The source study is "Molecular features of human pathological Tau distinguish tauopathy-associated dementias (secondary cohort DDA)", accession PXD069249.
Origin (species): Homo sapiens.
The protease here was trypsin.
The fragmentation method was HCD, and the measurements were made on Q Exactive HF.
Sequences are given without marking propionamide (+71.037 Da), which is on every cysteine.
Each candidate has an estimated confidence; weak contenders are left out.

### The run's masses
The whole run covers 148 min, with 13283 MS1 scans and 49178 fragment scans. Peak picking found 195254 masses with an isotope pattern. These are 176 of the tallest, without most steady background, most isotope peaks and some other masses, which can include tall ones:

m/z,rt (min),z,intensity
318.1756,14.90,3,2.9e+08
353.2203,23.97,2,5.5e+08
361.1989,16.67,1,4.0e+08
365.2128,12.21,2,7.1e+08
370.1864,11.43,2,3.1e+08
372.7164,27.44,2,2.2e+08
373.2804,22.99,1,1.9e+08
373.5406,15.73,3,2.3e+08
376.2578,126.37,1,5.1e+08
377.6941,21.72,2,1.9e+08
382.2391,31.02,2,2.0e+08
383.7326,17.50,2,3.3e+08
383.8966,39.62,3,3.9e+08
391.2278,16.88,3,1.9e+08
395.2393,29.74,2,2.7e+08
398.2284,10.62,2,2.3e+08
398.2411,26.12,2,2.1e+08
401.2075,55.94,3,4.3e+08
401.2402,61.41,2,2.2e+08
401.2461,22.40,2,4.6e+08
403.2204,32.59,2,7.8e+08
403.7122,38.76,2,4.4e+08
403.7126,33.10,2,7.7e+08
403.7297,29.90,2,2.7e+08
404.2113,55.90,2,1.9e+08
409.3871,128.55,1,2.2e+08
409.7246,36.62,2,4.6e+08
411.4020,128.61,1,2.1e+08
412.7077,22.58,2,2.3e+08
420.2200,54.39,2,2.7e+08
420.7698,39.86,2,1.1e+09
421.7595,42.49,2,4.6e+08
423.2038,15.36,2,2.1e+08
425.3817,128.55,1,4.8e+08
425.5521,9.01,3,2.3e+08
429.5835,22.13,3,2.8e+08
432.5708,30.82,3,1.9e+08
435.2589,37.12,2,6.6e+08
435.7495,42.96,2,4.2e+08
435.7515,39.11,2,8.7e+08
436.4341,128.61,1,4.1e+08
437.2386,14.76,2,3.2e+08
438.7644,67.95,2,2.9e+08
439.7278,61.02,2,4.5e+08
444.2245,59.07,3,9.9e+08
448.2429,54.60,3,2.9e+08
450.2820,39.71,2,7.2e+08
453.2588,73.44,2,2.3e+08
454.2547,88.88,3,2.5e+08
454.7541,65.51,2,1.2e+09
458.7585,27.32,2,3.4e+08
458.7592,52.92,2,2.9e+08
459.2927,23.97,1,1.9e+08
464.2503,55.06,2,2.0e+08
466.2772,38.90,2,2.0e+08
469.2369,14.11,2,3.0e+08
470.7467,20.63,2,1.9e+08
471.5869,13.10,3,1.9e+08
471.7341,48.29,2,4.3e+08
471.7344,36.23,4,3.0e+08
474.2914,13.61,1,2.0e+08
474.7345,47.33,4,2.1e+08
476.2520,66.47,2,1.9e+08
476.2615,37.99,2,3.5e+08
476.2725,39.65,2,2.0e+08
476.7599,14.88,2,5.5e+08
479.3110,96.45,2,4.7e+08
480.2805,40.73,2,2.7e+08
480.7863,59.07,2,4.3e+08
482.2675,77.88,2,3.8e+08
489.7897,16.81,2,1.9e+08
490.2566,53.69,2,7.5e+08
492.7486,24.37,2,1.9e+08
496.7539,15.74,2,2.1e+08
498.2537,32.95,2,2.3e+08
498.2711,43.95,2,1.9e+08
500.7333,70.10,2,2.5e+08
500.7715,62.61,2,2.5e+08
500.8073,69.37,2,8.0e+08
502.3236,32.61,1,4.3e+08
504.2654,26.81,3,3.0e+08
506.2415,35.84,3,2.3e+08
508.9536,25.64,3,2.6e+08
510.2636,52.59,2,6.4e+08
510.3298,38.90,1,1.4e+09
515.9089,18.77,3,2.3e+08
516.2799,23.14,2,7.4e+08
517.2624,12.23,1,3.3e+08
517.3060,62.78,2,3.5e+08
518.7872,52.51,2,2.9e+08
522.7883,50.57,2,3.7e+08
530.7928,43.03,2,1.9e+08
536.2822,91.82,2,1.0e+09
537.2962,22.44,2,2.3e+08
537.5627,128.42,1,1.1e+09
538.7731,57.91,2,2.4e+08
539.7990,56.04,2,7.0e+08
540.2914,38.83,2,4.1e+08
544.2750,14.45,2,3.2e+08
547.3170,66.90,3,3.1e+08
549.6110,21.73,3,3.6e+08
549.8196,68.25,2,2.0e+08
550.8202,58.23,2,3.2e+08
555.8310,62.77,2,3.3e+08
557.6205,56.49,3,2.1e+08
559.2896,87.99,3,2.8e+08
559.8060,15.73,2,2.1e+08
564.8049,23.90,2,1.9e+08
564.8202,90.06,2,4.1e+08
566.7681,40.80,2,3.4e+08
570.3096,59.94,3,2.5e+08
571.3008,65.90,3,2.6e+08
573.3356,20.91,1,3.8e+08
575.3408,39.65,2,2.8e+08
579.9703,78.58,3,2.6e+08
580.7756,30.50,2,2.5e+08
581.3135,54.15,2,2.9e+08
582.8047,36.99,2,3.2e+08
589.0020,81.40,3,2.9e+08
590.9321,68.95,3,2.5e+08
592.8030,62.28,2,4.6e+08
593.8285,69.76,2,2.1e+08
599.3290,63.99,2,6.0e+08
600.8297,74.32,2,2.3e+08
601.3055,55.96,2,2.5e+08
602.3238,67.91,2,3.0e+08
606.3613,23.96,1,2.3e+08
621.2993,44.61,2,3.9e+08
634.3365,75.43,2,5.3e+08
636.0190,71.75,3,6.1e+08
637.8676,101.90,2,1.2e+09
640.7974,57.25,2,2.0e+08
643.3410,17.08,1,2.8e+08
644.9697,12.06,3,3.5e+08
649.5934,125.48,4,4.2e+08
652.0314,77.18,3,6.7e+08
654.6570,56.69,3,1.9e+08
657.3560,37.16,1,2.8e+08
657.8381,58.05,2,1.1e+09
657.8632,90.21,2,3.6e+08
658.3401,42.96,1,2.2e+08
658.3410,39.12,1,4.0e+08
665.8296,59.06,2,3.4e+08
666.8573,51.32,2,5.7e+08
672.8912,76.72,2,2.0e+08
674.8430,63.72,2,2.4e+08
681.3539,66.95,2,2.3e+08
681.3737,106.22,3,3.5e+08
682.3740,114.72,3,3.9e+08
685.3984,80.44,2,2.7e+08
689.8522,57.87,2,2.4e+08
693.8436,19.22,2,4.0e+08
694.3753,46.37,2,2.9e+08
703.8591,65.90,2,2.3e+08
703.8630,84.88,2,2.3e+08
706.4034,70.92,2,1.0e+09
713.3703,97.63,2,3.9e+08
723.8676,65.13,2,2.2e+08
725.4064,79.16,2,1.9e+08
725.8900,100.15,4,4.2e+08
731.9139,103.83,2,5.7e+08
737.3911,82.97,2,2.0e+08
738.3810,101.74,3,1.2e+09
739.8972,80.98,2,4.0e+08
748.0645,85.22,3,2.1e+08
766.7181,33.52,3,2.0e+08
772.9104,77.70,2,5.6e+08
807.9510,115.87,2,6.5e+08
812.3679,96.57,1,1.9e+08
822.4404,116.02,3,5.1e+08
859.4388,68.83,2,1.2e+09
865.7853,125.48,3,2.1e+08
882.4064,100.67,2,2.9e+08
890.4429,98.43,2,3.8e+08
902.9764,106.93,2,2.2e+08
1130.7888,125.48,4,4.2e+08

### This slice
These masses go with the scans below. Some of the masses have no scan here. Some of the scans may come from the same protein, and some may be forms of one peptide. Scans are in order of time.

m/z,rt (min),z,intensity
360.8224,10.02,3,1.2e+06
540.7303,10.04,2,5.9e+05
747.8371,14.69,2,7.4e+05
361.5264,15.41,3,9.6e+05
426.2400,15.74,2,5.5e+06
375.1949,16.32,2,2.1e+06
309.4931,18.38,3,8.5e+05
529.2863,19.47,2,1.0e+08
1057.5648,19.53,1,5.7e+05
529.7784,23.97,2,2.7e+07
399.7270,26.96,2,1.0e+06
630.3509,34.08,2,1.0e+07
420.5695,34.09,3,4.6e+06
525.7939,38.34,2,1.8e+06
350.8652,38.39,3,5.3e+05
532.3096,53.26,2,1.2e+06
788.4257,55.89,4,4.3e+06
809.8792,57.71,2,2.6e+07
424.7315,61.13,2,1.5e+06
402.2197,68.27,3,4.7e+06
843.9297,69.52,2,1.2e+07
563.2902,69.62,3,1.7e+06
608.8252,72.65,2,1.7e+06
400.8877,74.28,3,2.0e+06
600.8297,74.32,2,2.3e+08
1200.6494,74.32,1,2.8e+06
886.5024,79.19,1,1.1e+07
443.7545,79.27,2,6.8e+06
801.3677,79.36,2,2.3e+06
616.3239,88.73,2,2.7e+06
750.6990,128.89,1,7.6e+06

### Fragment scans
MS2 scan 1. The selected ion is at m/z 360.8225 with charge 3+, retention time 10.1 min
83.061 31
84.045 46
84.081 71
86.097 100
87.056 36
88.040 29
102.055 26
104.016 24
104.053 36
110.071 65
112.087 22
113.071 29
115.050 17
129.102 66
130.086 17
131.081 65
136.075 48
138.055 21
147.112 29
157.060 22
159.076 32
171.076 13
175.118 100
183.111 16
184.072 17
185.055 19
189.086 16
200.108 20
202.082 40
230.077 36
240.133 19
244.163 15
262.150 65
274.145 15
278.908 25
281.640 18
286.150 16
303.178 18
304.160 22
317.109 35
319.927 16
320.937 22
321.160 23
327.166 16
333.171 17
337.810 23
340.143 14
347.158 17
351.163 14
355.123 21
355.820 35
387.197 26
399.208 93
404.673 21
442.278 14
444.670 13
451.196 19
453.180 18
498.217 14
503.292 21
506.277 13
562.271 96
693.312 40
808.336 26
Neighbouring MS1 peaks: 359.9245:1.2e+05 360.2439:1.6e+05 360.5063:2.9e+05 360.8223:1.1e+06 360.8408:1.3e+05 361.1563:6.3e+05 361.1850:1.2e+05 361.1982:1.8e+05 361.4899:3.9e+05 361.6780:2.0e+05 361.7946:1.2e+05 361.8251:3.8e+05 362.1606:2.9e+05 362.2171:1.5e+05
Ions assigned: 87.056 (immonium N) | 88.040 (immonium D) | 104.053 (immonium M) | 110.071 (immonium H) | 112.087 (immonium R-NH3) | 131.081 (a2) | 136.075 (immonium Y) | 159.076 (b2) | 175.118 (y1) | 200.108 (y3²⁺) | 262.150 (y2) | 281.640 (y4²⁺) | 317.109 (int. SND) | 347.158 (y5²⁺) | 399.208 (y3) | 404.673 (y6²⁺) | 444.670 (b8-H2O²⁺) | 453.180 (y7-NH3²⁺) | 562.271 (y4) | 693.312 (y5) | 808.336 (y6)
Assignment: ASNDMYHSR
Conf.: near certain, 99%
From: Cystatin-C (CST3, P01034)

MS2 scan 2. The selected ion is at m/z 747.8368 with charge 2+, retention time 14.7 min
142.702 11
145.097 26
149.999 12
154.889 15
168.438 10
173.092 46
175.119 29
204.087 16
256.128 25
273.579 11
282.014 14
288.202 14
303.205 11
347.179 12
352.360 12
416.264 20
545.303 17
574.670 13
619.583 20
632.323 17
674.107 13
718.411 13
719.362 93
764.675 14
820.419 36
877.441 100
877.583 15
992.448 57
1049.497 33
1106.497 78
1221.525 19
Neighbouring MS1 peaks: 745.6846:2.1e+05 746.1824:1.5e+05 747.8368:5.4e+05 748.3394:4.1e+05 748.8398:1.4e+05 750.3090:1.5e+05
Ions assigned: 145.097 (a2) | 173.092 (b2) | 175.119 (y1) | 256.128 (b3-H2O) | 288.202 (y2) | 416.264 (y3) | 545.303 (y4) | 719.362 (y6) | 820.419 (y7) | 877.441 (y8) | 992.448 (y9) | 1049.497 (y10) | 1106.497 (y11) | 1221.525 (y12)
Assignment: ATTDGGDGTSSEQIR
Conf.: near certain, 99%
From: Contactin-3 (CNTN3, Q9P232)

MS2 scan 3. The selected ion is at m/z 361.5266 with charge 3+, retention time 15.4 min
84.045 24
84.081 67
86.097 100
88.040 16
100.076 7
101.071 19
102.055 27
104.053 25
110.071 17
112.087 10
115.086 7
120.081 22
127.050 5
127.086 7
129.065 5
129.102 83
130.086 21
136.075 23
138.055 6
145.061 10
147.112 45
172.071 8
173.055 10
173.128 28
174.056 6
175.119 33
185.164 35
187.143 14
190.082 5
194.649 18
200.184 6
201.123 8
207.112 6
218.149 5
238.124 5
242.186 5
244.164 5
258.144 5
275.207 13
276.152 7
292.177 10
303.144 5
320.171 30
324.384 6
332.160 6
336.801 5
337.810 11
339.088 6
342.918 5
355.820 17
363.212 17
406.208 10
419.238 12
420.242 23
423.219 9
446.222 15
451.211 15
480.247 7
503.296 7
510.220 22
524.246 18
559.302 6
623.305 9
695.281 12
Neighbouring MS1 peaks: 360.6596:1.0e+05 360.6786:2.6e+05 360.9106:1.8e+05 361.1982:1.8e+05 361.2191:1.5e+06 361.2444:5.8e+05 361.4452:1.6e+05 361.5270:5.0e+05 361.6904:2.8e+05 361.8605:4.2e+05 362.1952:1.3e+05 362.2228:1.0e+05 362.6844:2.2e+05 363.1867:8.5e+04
Ions assigned: 84.045 (immonium E-H2O) | 84.081 (immonium K-NH3) | 86.097 (immonium L/I) | 88.040 (immonium D) | 102.055 (immonium E) | 104.053 (immonium M) | 112.087 (immonium R-NH3) | 129.102 (y1-H2O) | 130.086 (y1-NH3) | 136.075 (immonium Y) | 147.112 (y1) | 194.649 (y3²⁺) | 275.207 (y2) | 292.177 (a2) | 303.144 (b2-NH3) | 320.171 (b2) | 423.219 (a3) | 451.211 (b3) | 695.281 (b5)
Assignment: RYMEDLKK
Conf.: near certain, 99%
From: Glucose 1,6-bisphosphate synthase (PGM2L1, Q6PCE3)

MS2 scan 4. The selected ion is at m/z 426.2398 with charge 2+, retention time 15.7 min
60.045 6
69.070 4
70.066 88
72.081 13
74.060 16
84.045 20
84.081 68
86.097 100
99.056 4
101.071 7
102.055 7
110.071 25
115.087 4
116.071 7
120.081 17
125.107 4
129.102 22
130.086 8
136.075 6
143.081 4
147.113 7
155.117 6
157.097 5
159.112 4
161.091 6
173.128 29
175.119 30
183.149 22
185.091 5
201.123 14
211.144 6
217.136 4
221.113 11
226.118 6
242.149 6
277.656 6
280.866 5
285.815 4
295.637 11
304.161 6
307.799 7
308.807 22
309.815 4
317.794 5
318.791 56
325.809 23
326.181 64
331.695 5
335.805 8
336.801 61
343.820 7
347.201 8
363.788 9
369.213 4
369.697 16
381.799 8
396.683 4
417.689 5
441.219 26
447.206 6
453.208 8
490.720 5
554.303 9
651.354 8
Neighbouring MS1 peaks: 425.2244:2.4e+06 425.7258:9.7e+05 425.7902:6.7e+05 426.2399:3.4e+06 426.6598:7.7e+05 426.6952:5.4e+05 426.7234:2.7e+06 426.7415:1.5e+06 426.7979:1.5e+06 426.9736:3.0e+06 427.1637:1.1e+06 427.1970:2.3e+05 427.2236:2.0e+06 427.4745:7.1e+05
Ions assigned: 60.045 (immonium S) | 70.066 (immonium P) | 84.045 (immonium E-H2O) | 86.097 (immonium L/I) | 102.055 (immonium E) | 110.071 (immonium H) | 157.097 (int. SP-CO) | 173.128 (a2) | 175.119 (y1) | 183.149 (int. PL-CO) | 185.091 (int. SP) | 201.123 (b2) | 211.144 (int. PL) | 277.656 (y4²⁺) | 304.161 (y2) | 326.181 (y5²⁺) | 369.697 (y6²⁺) | 441.219 (y3) | 554.303 (y4) | 651.354 (y5)
Assignment: LSPLHER
Conf.: near certain, 99%
From: Proteasome subunit beta type-9 (PSMB9, P28065)

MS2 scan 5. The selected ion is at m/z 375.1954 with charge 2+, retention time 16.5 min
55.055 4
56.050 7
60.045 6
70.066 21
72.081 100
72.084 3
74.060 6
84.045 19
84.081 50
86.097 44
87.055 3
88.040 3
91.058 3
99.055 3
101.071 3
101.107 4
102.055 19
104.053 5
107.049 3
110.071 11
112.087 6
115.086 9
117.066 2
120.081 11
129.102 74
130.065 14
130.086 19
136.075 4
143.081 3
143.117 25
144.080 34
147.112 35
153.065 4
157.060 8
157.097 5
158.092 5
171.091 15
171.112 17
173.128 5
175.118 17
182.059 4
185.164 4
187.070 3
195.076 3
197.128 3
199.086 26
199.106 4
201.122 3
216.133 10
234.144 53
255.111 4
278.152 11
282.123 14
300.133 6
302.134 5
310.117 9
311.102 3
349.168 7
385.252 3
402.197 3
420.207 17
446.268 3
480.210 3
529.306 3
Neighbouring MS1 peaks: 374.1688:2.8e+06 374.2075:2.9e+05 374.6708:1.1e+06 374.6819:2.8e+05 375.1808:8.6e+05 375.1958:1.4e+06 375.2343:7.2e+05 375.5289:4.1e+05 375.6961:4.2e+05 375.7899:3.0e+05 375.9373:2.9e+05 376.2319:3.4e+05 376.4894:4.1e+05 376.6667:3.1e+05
Ions assigned: 60.045 (immonium S) | 72.081 (immonium V) | 84.081 (immonium K-NH3) | 88.040 (immonium D) | 101.107 (immonium K) | 104.053 (immonium M) | 129.102 (y1-H2O) | 130.086 (y1-NH3) | 143.117 (a2) | 147.112 (y1) | 171.112 (b2) | 278.152 (y2) | 302.134 (int. VSD) | 480.210 (y4)
Assignment: VAVSDMK
Conf.: very likely, 95%
From: Cytoplasmic aconitate hydratase (ACO1, P21399)

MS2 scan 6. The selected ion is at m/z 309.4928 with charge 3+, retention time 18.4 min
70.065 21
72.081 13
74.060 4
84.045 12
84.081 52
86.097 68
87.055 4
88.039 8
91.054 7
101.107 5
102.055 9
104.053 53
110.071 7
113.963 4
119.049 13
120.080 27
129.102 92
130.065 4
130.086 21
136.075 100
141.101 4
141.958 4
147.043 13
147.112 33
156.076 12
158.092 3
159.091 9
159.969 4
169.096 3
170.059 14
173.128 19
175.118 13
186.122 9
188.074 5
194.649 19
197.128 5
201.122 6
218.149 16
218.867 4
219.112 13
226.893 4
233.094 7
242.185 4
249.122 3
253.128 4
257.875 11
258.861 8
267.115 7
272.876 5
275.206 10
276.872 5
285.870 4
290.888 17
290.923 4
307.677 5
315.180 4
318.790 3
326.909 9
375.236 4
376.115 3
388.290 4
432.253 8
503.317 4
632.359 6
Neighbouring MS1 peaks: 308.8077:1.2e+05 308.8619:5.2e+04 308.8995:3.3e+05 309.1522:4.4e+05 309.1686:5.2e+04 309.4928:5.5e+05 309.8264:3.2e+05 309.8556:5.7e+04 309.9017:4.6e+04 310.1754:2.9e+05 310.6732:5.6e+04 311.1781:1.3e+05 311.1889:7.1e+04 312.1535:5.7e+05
Compared with scan 3, the neutral mass is about 156.10 Da lighter. The peaks in common include scan 3's y1, y2 and y3²⁺.
Ions assigned: 74.060 (y1²⁺) | 84.045 (immonium E-H2O) | 84.081 (immonium K-NH3) | 86.097 (immonium L/I) | 88.039 (immonium D) | 101.107 (immonium K) | 102.055 (immonium E) | 104.053 (immonium M) | 129.102 (y1-H2O) | 130.086 (y1-NH3) | 136.075 (immonium Y) | 147.112 (y1) | 194.649 (y3²⁺) | 267.115 (a2) | 275.206 (y2) | 307.677 (y5-H2O²⁺) | 376.115 (int. MED) | 388.290 (y3) | 503.317 (y4) | 632.359 (y5)
Assignment: YMEDLKK
Conf.: near certain, 99%
From: Glucose 1,6-bisphosphate synthase (PGM2L1, Q6PCE3)

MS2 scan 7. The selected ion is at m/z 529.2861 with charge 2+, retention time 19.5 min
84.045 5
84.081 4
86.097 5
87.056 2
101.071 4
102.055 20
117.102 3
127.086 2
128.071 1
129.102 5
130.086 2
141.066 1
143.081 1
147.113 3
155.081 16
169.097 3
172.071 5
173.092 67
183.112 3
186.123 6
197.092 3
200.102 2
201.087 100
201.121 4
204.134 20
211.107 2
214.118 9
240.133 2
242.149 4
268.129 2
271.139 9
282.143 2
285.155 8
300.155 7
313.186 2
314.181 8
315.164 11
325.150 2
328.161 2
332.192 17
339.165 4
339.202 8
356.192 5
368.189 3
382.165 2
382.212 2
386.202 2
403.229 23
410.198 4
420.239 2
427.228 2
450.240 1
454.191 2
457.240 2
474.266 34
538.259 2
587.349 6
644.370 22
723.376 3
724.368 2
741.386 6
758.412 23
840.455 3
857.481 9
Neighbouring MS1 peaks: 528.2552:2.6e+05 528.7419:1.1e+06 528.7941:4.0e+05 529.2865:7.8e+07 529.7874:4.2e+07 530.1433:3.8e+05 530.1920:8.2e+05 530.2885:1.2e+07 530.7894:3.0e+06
Ions assigned: 84.045 (immonium E-H2O) | 84.081 (immonium K-NH3) | 86.097 (immonium L/I) | 87.056 (immonium N) | 101.071 (immonium Q) | 102.055 (immonium E) | 129.102 (y1-H2O) | 130.086 (y1-NH3) | 143.081 (int. AA) | 147.113 (y1) | 172.071 (int. NG) | 173.092 (a2) | 186.123 (y2-H2O) | 200.102 (int. AQ) | 201.087 (b2) | 204.134 (y2) | 214.118 (int. VN) | 242.149 (int. GLA) | 271.139 (int. VNG) | 282.143 (b3-H2O) | 285.155 (int. NGL) | 300.155 (b3) | 313.186 (int. GLAA) | 314.181 (y3-H2O) | 315.164 (y3-NH3) | 328.161 (int. AAQG) | 332.192 (y3) | 356.192 (int. NGLA) | 386.202 (y4-NH3) | 403.229 (y4) | 454.191 (b5-NH3) | 457.240 (y5-NH3) | 474.266 (y5) | 587.349 (y6) | 644.370 (y7) | 741.386 (y8-NH3) | 758.412 (y8) | 840.455 (y9-NH3) | 857.481 (y9)
Assignment: AEVNGLAAQGK
Conf.: near certain, 99%
From: Fructose-bisphosphate aldolase C (ALDOC, P09972)

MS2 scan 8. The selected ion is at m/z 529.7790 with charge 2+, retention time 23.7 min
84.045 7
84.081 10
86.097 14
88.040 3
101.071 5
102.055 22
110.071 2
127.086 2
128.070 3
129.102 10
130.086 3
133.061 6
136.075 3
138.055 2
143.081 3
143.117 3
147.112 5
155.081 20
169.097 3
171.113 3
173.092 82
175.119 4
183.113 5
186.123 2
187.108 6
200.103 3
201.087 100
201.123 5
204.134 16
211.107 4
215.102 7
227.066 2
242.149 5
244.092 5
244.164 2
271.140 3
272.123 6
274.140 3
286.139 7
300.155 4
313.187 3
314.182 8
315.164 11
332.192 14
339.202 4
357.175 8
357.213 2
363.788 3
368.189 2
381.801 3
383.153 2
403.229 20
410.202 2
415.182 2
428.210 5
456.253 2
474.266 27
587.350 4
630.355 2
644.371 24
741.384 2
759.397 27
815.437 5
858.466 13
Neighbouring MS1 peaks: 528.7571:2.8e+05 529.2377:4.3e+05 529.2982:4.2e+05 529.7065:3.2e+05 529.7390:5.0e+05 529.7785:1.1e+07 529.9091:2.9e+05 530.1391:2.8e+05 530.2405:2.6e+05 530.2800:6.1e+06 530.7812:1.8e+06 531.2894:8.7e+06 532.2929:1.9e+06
Relative to scan 7, this peptide measures about 0.99 Da heavier. Shared peaks include scan 7's b3, y1, y2, y3, y4, y5, y6 and y7. Shifted by that mass: scan 7's y8 to 759.397, y9 to 858.466.
Ions assigned: 84.045 (immonium E-H2O) | 84.081 (immonium K-NH3) | 86.097 (immonium L/I) | 101.071 (immonium Q) | 102.055 (immonium E) | 129.102 (y1-H2O) | 130.086 (y1-NH3) | 143.081 (int. AA) | 143.117 (int. GL-CO) | 147.112 (y1) | 171.113 (int. GL) | 173.092 (a2) | 186.123 (y2-H2O) | 187.108 (y2-NH3) | 200.103 (int. AQ) | 201.087 (b2) | 204.134 (y2) | 215.102 (int. VN[Deamidated]) | 242.149 (int. GLA) | 271.140 (int. AAQ) | 272.123 (int. VN[Deamidated]G) | 286.139 (int. N[Deamidated]GL) | 300.155 (b3) | 313.187 (int. GLAA) | 314.182 (y3-H2O) | 315.164 (y3-NH3) | 332.192 (y3) | 357.175 (int. N[Deamidated]GLA) | 403.229 (y4) | 415.182 (b4) | 474.266 (y5) | 587.350 (y6) | 644.371 (y7) | 759.397 (y8) | 858.466 (y9)
Assignment: AEVN[Deamidated]GLAAQGK
Conf.: near certain, 99%
From: Fructose-bisphosphate aldolase C (ALDOC, P09972)

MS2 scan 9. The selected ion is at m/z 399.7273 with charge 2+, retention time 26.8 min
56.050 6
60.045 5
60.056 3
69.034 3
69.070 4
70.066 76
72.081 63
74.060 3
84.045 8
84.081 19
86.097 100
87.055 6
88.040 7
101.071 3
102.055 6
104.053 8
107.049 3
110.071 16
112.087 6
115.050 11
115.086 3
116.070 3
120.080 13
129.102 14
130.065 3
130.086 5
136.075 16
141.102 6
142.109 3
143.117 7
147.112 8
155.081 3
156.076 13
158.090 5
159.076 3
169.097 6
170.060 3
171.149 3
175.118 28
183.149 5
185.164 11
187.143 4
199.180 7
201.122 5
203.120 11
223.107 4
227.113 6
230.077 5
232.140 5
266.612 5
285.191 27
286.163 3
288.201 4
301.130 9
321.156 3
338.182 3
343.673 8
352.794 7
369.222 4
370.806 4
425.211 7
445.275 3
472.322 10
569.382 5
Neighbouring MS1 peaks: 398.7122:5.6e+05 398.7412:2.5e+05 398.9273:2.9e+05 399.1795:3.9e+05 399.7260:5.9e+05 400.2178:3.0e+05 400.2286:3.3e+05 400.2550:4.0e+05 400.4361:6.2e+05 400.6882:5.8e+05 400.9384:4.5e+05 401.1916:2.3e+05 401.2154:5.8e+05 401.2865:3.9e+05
Ions assigned: 70.066 (immonium P) | 86.097 (immonium L/I) | 87.055 (a2) | 88.040 (immonium D) | 112.087 (immonium R-NH3) | 115.050 (b2) | 141.102 (int. PA-CO) | 158.090 (y1-NH3) | 169.097 (int. PA) | 175.118 (y1) | 230.077 (b3) | 285.191 (y5²⁺) | 288.201 (y2) | 472.322 (y4)
Assignment: GGDPALIR
Conf.: very likely, 95%
From: Serine--tRNA ligase, cytoplasmic (SARS1, P49591)

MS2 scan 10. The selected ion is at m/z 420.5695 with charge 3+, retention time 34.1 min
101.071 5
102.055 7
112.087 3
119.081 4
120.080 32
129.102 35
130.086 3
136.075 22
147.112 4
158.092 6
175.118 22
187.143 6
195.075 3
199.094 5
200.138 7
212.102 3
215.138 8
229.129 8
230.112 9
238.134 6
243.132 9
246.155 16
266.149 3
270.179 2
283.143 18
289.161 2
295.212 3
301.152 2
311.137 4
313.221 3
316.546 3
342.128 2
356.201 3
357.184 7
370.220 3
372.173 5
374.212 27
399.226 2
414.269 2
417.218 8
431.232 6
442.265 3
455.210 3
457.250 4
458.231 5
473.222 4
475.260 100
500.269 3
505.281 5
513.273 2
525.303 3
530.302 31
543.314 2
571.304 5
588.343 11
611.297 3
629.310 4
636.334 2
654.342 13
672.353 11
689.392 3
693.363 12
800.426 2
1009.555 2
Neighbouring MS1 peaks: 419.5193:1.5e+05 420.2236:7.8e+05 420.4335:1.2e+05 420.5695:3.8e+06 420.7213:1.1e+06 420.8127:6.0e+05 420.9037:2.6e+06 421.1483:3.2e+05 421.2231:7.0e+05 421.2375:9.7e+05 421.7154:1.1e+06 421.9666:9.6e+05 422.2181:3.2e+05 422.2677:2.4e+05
Ions assigned: 101.071 (immonium Q) | 102.055 (immonium E) | 112.087 (immonium R-NH3) | 158.092 (y1-NH3) | 175.118 (y1) | 187.143 (int. TI-CO) | 200.138 (b2) | 212.102 (int. TQ-H2O) | 215.138 (int. TI) | 229.129 (y2-NH3) | 230.112 (int. TQ) | 238.134 (y4²⁺) | 243.132 (int. LE) | 246.155 (y2) | 295.212 (b3-H2O) | 313.221 (b3) | 356.201 (y3-H2O) | 357.184 (y3-NH3) | 372.173 (int. LEE) | 374.212 (y3) | 414.269 (a4) | 442.265 (b4) | 457.250 (y4-H2O) | 458.231 (y4-NH3) | 473.222 (int. LEET) | 475.260 (y4) | 500.269 (int. KLEE) | 543.314 (a5) | 571.304 (b5) | 588.343 (y5) | 654.342 (b6-H2O) | 672.353 (b6) | 689.392 (y6) | 800.426 (y7-H2O)
Assignment: AKLEETITQAR
Conf.: near certain, 99%
From: Voltage-dependent calcium channel subunit alpha-2/delta-1 (CACNA2D1, P54289)

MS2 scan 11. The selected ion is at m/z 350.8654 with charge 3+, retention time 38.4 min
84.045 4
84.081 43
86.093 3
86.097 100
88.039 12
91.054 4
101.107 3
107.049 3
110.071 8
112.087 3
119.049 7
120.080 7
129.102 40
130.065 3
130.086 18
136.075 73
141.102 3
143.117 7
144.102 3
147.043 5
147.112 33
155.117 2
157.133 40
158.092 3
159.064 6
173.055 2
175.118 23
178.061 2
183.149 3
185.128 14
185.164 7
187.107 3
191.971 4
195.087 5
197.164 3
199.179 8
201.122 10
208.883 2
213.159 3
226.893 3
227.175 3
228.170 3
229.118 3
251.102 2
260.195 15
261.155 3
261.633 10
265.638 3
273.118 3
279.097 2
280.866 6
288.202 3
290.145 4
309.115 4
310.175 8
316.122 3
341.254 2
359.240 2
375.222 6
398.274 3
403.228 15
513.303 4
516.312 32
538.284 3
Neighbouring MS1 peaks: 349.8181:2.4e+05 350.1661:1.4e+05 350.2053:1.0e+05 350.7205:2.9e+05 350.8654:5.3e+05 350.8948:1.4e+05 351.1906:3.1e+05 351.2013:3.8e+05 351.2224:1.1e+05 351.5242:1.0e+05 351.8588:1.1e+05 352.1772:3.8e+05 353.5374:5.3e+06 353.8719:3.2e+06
Ions assigned: 84.081 (immonium K-NH3) | 86.097 (immonium L/I) | 88.039 (immonium D) | 101.107 (a1) | 129.102 (y1-H2O) | 130.086 (y1-NH3) | 136.075 (immonium Y) | 147.112 (y1) | 228.170 (b2) | 260.195 (y2) | 341.254 (b3) | 375.222 (y3) | 398.274 (b4) | 513.303 (b5) | 538.284 (y4)
Assignment: KVLGDYDIK
Conf.: near certain, 99%
From: Synapsin-2 (SYN2, Q92777)

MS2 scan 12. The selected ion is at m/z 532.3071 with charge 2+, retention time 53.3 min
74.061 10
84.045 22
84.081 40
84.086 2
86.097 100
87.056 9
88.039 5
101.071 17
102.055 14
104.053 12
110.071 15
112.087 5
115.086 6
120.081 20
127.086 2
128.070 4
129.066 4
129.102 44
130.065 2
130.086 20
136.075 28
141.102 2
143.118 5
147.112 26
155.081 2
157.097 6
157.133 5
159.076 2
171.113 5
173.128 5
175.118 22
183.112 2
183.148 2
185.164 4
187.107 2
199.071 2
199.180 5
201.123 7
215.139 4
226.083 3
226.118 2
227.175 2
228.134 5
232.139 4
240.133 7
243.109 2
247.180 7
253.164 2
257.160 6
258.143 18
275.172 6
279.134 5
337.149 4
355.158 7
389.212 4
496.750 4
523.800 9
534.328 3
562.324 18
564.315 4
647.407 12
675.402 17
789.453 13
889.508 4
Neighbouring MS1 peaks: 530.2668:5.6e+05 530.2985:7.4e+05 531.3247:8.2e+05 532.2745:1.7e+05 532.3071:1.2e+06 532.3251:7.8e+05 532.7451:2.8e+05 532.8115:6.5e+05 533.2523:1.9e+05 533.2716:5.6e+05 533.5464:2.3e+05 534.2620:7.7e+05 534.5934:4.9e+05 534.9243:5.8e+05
Ions assigned: 84.045 (immonium Q-NH3) | 84.081 (immonium K-NH3) | 86.097 (immonium L/I) | 101.071 (immonium Q) | 104.053 (immonium M) | 112.087 (immonium R-NH3) | 136.075 (immonium Y) | 175.118 (y1) | 389.212 (b3) | 523.800 (precursor-NH3²⁺) | 562.324 (y4) | 675.402 (y5) | 889.508 (b7)
Assignment: KYPLMKQR
Conf.: toss-up, 40%
Not ruled out: none of these [toss-up, 60%]
From: Dynein axonemal heavy chain 1 (DNAH1, Q9P2D7), if the peptide is right

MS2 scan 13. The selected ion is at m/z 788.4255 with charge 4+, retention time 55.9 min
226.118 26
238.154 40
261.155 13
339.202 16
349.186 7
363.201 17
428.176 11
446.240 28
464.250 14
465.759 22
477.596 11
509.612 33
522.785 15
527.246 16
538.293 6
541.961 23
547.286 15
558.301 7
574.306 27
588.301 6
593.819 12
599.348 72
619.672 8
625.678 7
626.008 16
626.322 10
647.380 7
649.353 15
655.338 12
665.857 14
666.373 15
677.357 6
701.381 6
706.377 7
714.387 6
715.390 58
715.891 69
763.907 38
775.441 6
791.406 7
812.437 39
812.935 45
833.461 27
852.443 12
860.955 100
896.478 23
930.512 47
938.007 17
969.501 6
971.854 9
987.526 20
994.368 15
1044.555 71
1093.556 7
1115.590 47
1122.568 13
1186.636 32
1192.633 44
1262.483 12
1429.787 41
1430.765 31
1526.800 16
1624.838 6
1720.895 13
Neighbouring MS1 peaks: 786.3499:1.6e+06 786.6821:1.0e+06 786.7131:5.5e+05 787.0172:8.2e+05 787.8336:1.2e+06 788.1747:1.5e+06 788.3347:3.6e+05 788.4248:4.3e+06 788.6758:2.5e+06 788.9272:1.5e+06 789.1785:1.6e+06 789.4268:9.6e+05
Ions assigned: none made
Assignment: none found

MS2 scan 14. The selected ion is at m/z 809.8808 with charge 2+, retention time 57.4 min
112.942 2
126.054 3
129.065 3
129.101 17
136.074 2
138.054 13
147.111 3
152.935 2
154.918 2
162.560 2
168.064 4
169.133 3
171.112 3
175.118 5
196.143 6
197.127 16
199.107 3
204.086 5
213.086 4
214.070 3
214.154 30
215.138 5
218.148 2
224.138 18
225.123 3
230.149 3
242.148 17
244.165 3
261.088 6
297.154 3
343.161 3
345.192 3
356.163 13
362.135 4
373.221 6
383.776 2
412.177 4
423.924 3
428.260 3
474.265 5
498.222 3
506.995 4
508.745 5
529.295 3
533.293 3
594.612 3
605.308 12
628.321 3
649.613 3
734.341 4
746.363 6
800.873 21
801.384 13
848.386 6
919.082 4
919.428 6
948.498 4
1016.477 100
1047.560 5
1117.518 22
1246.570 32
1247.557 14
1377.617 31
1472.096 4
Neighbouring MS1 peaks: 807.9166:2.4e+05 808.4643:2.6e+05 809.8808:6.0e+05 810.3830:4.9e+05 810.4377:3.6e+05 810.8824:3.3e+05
Ions assigned: 171.112 (int. TP-CO) | 175.118 (y1) | 199.107 (int. TP) | 214.154 (a2) | 224.138 (b2-H2O) | 225.123 (b2-NH3) | 242.148 (b2) | 261.088 (int. ME) | 345.192 (a3) | 356.163 (b3-NH3) | 362.135 (int. MET) | 373.221 (y3) | 474.265 (y4) | 508.745 (y9²⁺) | 605.308 (y5) | 734.341 (y6) | 800.873 (precursor-H2O²⁺) | 848.386 (y7) | 919.428 (y8) | 1016.477 (y9) | 1117.518 (y10) | 1246.570 (y11) | 1377.617 (y12)
Assignment: QLMETPANEMTPTR
Conf.: near certain, 99%
From: Cytosol aminopeptidase (LAP3, P28838)

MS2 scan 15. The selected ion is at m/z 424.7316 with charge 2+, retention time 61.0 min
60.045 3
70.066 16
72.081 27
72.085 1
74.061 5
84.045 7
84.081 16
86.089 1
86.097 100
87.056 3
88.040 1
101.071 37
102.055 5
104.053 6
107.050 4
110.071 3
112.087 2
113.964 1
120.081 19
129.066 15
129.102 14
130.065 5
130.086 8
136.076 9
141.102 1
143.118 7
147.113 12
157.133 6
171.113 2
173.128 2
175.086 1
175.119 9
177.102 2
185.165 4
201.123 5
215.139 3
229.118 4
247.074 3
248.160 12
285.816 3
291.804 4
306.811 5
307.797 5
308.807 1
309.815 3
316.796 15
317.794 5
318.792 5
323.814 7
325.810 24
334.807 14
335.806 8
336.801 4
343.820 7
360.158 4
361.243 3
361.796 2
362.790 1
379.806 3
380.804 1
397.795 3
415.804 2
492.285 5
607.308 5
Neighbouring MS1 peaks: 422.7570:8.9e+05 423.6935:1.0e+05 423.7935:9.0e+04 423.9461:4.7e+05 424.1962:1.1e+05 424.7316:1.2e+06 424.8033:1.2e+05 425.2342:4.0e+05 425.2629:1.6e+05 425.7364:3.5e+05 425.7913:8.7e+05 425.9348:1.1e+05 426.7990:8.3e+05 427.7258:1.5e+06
Ions assigned: 74.061 (immonium T) | 84.081 (immonium K-NH3) | 86.097 (immonium L/I) | 88.040 (immonium D) | 101.071 (a2) | 104.053 (immonium M) | 129.066 (b2) | 129.102 (y1-H2O) | 130.086 (y1-NH3) | 147.113 (y1) | 248.160 (y2) | 360.158 (int. LDM) | 361.243 (y3) | 492.285 (y4) | 607.308 (y5)
Assignment: GALDMLTK
Conf.: near certain, 99%
From: L-xylulose reductase (DCXR, Q7Z4W1)

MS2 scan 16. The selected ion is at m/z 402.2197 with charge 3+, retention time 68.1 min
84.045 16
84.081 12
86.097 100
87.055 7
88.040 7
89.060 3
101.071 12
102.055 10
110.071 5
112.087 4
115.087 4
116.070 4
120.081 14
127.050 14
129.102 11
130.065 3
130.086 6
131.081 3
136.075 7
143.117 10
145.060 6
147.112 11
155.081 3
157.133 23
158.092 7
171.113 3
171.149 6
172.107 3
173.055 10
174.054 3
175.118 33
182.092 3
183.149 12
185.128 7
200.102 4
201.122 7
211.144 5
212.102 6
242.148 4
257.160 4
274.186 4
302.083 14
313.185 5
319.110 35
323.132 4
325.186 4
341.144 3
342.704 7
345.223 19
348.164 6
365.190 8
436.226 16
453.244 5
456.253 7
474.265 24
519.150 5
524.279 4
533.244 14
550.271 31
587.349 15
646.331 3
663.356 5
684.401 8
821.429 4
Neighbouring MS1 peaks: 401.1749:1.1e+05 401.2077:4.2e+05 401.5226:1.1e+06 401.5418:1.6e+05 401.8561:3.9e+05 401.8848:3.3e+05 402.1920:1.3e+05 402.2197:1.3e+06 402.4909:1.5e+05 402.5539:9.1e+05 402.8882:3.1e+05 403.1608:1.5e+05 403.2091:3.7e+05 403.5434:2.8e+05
Ions assigned: 84.045 (immonium Q-NH3) | 86.097 (immonium L/I) | 87.055 (immonium N) | 101.071 (immonium Q) | 112.087 (immonium R-NH3) | 157.133 (a2) | 158.092 (y1-NH3) | 172.107 (int. QA-CO) | 175.118 (y1) | 185.128 (b2) | 200.102 (int. QA) | 242.148 (int. LQ) | 313.185 (b3) | 348.164 (y2-NH3) | 365.190 (y2) | 436.226 (y3) | 453.244 (b5-H2O) | 524.279 (b6-H2O) | 533.244 (y4-NH3) | 550.271 (y4) | 646.331 (y5-NH3) | 663.356 (y5) | 821.429 (y7)
Assignment: ALQASALNAW[Trp->Kynurenin]R
Conf.: very likely, 90%
From: Fructose-bisphosphate aldolase C (ALDOC, P09972)

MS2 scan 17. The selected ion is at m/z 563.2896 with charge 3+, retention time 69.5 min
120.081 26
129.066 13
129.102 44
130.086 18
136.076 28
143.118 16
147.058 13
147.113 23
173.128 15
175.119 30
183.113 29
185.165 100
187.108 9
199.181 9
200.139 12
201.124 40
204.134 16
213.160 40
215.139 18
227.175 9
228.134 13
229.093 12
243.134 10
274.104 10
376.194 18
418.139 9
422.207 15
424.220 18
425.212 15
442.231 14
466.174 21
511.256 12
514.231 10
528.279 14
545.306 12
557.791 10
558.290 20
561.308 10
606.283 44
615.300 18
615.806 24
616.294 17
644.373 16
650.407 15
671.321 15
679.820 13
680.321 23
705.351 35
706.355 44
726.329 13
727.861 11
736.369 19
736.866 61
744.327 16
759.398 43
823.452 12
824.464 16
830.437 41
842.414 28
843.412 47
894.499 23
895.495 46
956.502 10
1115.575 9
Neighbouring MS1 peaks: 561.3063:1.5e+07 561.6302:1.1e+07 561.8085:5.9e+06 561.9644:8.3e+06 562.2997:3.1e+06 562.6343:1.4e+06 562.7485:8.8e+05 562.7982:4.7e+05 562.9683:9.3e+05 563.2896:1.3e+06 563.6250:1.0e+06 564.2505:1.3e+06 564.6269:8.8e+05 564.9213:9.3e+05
Ions assigned: 129.102 (y1-H2O) | 130.086 (y1-NH3) | 147.113 (y1) | 187.108 (y2-NH3) | 200.139 (a2) | 204.134 (y2) | 228.134 (b2) | 418.139 (int. DCQ) | 424.220 (b4-H2O) | 442.231 (b4) | 528.279 (y5-NH3) | 545.306 (y5) | 644.373 (y6) | 726.329 (b6-H2O) | 744.327 (b6) | 759.398 (y7) | 830.437 (y8)
Assignment: QVVDCQLADVNNIGK as its M+1 isotope
Conf.: near certain, 99%
From: Cytosol aminopeptidase (LAP3, P28838)

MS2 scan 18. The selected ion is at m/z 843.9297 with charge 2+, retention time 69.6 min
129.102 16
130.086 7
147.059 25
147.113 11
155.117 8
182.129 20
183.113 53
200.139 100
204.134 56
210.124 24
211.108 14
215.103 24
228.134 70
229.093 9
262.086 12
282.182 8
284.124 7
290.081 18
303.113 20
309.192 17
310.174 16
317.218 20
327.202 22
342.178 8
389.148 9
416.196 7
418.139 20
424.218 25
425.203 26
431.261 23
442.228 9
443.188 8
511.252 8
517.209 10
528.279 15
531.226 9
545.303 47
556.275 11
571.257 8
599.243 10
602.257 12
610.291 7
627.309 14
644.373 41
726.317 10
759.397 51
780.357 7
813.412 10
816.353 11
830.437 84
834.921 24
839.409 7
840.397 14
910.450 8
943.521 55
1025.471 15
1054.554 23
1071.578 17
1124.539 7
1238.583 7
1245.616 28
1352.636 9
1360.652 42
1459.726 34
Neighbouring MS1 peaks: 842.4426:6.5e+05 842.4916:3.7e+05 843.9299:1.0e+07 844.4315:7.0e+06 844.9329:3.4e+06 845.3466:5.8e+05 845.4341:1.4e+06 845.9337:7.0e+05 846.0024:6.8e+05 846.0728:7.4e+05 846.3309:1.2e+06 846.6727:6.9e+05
Ions assigned: 129.102 (y1-H2O) | 130.086 (y1-NH3) | 147.113 (y1) | 200.139 (a2) | 204.134 (y2) | 210.124 (b2-H2O) | 211.108 (b2-NH3) | 215.103 (int. VD) | 228.134 (b2) | 229.093 (int. NN) | 262.086 (int. DC-CO) | 290.081 (int. DC) | 303.113 (int. CQ) | 309.192 (b3-H2O) | 310.174 (b3-NH3) | 317.218 (y3) | 327.202 (b3) | 342.178 (int. NNI) | 389.148 (int. VDC) | 416.196 (int. CQL) | 418.139 (int. DCQ) | 424.218 (b4-H2O) | 425.203 (b4-NH3) | 431.261 (y4) | 442.228 (b4) | 443.188 (int. DVNN) | 517.209 (int. VDCQ) | 528.279 (y5-NH3) | 531.226 (int. DCQL) | 545.303 (y5) | 599.243 (b5-NH3) | 644.373 (y6) | 726.317 (b6-H2O) | 759.397 (y7) | 813.412 (y8-NH3) | 830.437 (y8) | 834.921 (precursor-H2O²⁺) | 839.409 (b7-H2O) | 840.397 (b7-NH3) | 910.450 (b8-H2O) | 943.521 (y9) | 1025.471 (b9-H2O) | 1054.554 (y10-NH3) | 1071.578 (y10) | 1124.539 (b10-H2O) | 1238.583 (b11-H2O) | 1245.616 (y11) | 1352.636 (b12-H2O) | 1360.652 (y12) | 1459.726 (y13)
Assignment: QVVDCQLADVNNIGK
Conf.: near certain, 99%
From: Cytosol aminopeptidase (LAP3, P28838)

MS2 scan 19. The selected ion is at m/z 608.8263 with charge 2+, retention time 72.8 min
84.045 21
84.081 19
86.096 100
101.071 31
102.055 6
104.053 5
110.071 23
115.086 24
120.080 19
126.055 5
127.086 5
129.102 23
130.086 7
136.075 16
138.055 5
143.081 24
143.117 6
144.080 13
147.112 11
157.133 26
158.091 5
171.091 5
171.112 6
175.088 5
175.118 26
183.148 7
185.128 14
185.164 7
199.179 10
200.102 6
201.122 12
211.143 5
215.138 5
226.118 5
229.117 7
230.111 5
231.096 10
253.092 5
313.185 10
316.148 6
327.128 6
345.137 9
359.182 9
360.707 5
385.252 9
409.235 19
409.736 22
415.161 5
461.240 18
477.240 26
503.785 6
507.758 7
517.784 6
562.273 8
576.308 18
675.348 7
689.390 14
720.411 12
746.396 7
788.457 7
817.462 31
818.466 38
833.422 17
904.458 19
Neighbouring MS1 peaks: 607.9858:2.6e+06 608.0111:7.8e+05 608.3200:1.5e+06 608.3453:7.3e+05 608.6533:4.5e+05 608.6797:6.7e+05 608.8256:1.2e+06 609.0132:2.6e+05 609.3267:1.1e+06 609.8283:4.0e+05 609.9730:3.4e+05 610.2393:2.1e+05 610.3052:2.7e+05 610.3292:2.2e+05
Compared with scan 16, the neutral mass is about 12.00 Da heavier. Recurring here: that scan's b2, b3 and y1. Moved by the same mass: that scan's y4 to 562.273, y5 to 675.348, y7 to 833.422.
Ions assigned: 84.045 (immonium Q-NH3) | 86.096 (immonium L/I) | 101.071 (immonium Q) | 157.133 (a2) | 158.091 (y1-NH3) | 175.118 (y1) | 185.128 (b2) | 230.111 (int. ASA) | 313.185 (b3) | 359.182 (y2-H2O) | 507.758 (y9-H2O²⁺) | 562.273 (y4) | 675.348 (y5) | 746.396 (y6) | 833.422 (y7) | 904.458 (y8)
Assignment: ALQASALNAW[Oxidation]R
Conf.: likely, 70%
Not ruled out: none of these [long shot, 30%]
From: Fructose-bisphosphate aldolase C (ALDOC, P09972), if the peptide is right

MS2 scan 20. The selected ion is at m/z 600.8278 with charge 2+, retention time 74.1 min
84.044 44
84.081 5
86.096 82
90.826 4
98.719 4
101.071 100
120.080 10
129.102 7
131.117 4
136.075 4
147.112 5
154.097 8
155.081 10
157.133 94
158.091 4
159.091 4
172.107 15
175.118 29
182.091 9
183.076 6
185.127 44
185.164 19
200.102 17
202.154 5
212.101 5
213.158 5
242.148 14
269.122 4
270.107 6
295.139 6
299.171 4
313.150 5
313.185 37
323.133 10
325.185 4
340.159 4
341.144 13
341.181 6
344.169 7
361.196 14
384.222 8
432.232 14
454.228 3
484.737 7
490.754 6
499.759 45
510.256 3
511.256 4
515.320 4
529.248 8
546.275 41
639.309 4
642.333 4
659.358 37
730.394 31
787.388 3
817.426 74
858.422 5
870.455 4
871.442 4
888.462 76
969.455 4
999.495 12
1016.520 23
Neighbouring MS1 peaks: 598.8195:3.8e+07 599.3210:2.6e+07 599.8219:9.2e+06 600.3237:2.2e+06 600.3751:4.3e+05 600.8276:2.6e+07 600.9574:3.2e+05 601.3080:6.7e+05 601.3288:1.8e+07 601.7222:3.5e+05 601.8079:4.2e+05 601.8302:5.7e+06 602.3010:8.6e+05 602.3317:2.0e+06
Compared with scan 16, this peptide measures about 4.00 Da lighter. The peaks in common include scan 16's b2, b3 and y1. Shifted by that mass: that scan's y2 to 361.196, y3 to 432.232, y4 to 546.275, y5 to 659.358, y7 to 817.426.
Ions assigned: 84.044 (immonium Q-NH3) | 86.096 (immonium L/I) | 101.071 (immonium Q) | 157.133 (a2) | 158.091 (y1-NH3) | 159.091 (immonium W) | 172.107 (int. QA-CO) | 175.118 (y1) | 185.127 (b2) | 200.102 (int. QA) | 242.148 (int. LQ) | 299.171 (int. ALN) | 313.185 (b3) | 344.169 (y2-NH3) | 361.196 (y2) | 384.222 (b4) | 432.232 (y3) | 454.228 (b5-NH3) | 499.759 (y9-H2O²⁺) | 529.248 (y4-NH3) | 546.275 (y4) | 642.333 (y5-NH3) | 659.358 (y5) | 730.394 (y6) | 817.426 (y7) | 870.455 (y8-H2O) | 871.442 (y8-NH3) | 888.462 (y8) | 999.495 (y9-NH3) | 1016.520 (y9)
Assignment: ALQASALNAWR
Conf.: near certain, 99%
From: Fructose-bisphosphate aldolase C (ALDOC, P09972)

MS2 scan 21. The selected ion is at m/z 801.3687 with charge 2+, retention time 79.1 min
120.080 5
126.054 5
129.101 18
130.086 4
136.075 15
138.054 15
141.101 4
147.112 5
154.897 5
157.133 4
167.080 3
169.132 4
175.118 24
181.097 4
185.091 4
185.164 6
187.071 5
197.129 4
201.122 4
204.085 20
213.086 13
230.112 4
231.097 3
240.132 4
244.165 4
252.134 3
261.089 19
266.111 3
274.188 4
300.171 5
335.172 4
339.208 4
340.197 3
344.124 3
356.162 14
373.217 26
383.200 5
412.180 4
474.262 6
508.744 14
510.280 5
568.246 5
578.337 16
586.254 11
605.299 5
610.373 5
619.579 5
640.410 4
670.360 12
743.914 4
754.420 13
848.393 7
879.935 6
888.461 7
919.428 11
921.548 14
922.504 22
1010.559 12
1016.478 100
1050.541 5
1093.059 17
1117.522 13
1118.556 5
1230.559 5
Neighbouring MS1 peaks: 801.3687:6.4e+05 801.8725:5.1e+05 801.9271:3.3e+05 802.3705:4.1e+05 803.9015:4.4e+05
Compared with scan 14, the neutral mass is about 17.02 Da lighter. Recurring here: scan 14's y3, y4, y5, y7, y8, y9, y9²⁺ and y10.
Ions assigned: 175.118 (y1) | 197.129 (a2) | 356.162 (b3) | 373.217 (y3) | 412.180 (int. PANE) | 474.262 (y4) | 508.744 (y9²⁺) | 568.246 (b5-H2O) | 586.254 (b5) | 605.299 (y5) | 848.393 (y7) | 919.428 (y8) | 1016.478 (y9) | 1117.522 (y10)
Assignment: [Gln->pyro-Glu]-QLMETPANEMTPTR
Conf.: near certain, 99%
From: Cytosol aminopeptidase (LAP3, P28838)

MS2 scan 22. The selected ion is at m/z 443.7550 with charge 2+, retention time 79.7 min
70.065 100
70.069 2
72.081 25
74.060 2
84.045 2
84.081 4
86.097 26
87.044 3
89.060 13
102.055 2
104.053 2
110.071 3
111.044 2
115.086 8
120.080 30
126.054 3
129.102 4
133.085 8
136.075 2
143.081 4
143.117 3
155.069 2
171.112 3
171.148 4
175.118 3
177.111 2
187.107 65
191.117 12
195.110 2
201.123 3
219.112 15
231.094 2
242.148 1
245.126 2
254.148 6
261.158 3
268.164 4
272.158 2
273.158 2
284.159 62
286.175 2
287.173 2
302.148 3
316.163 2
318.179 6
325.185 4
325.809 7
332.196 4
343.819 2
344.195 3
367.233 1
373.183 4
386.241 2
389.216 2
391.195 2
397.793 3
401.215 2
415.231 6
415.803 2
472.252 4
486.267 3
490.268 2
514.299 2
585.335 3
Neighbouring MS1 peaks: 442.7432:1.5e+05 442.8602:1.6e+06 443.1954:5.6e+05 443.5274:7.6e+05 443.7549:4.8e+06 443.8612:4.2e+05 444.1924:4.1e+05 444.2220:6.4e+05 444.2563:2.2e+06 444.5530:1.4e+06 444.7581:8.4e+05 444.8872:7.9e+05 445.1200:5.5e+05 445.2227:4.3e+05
Ions assigned: 70.065 (immonium P) | 72.081 (immonium V) | 74.060 (immonium T) | 86.097 (immonium L/I) | 120.080 (immonium F) | 143.117 (int. AV-CO) | 171.112 (int. AV) | 187.107 (y2) | 191.117 (a2) | 195.110 (int. PP) | 219.112 (b2) | 242.148 (int. AVA) | 254.148 (int. VAT-H2O) | 268.164 (int. ATL-H2O) | 272.158 (int. VAT) | 284.159 (y3) | 286.175 (int. ATL) | 318.179 (b3) | 389.216 (b4) | 472.252 (b5-H2O) | 490.268 (b5) | 585.335 (b6-H2O)
Assignment: FAVATLPPA
Conf.: near certain, 99%
From: Proteasome subunit beta type-6 (PSMB6, P28072)

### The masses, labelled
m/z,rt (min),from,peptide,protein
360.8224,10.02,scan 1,ASNDMYHSR,CST3
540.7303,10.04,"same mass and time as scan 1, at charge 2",ASNDMYHSR,CST3
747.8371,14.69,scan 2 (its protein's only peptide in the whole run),ATTDGGDGTSSEQIR,CNTN3 (rests on one peptide)
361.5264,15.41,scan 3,RYMEDLKK,PGM2L1
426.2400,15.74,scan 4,LSPLHER,PSMB9
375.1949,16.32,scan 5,VAVSDMK,ACO1
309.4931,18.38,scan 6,YMEDLKK,PGM2L1
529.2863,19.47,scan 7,AEVNGLAAQGK,ALDOC
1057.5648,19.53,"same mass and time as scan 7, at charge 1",AEVNGLAAQGK,ALDOC
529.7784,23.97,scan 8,AEVN[Deamidated]GLAAQGK,ALDOC
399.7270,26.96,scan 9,GGDPALIR,SARS1
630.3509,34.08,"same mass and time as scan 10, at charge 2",AKLEETITQAR,CACNA2D1
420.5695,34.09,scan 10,AKLEETITQAR,CACNA2D1
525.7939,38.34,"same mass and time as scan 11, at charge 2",KVLGDYDIK,SYN2
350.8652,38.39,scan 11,KVLGDYDIK,SYN2
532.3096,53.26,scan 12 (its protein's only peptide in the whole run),KYPLMKQR (only a guess),"DNAH1, if the peptide is right (rests on one peptide)"
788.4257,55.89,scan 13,unknown,-
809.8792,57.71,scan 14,QLMETPANEMTPTR,LAP3
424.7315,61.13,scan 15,GALDMLTK,DCXR
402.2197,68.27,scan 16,ALQASALNAW[Trp->Kynurenin]R,ALDOC
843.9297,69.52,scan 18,QVVDCQLADVNNIGK,LAP3
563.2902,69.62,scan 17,QVVDCQLADVNNIGK as its M+1 isotope,LAP3
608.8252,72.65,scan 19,ALQASALNAW[Oxidation]R (uncertain),"ALDOC, if the peptide is right"
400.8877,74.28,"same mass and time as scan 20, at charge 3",ALQASALNAWR,ALDOC
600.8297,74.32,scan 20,ALQASALNAWR,ALDOC
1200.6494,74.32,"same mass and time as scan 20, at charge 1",ALQASALNAWR,ALDOC
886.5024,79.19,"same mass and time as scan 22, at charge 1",FAVATLPPA,PSMB6
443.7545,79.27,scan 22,FAVATLPPA,PSMB6
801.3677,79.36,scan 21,[Gln->pyro-Glu]-QLMETPANEMTPTR,LAP3
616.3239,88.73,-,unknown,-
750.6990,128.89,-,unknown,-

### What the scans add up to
- Scans 3 and 6: 2 peptides of Glucose 1,6-bisphosphate synthase (PGM2L1, Q6PCE3). These scans cover residues 238-245 of its 622 residues.
- Scans 7, 8, 16 and 20: 2 peptides of Fructose-bisphosphate aldolase C (ALDOC, P09972). These scans cover residues 305-315 and 332-342 of its 364 residues. Scan 19 may belong here too.
- Scans 14, 17, 18 and 21: 2 peptides of Cytosol aminopeptidase (LAP3, P28838). These scans cover residues 201-214 and 441-455 of its 519 residues.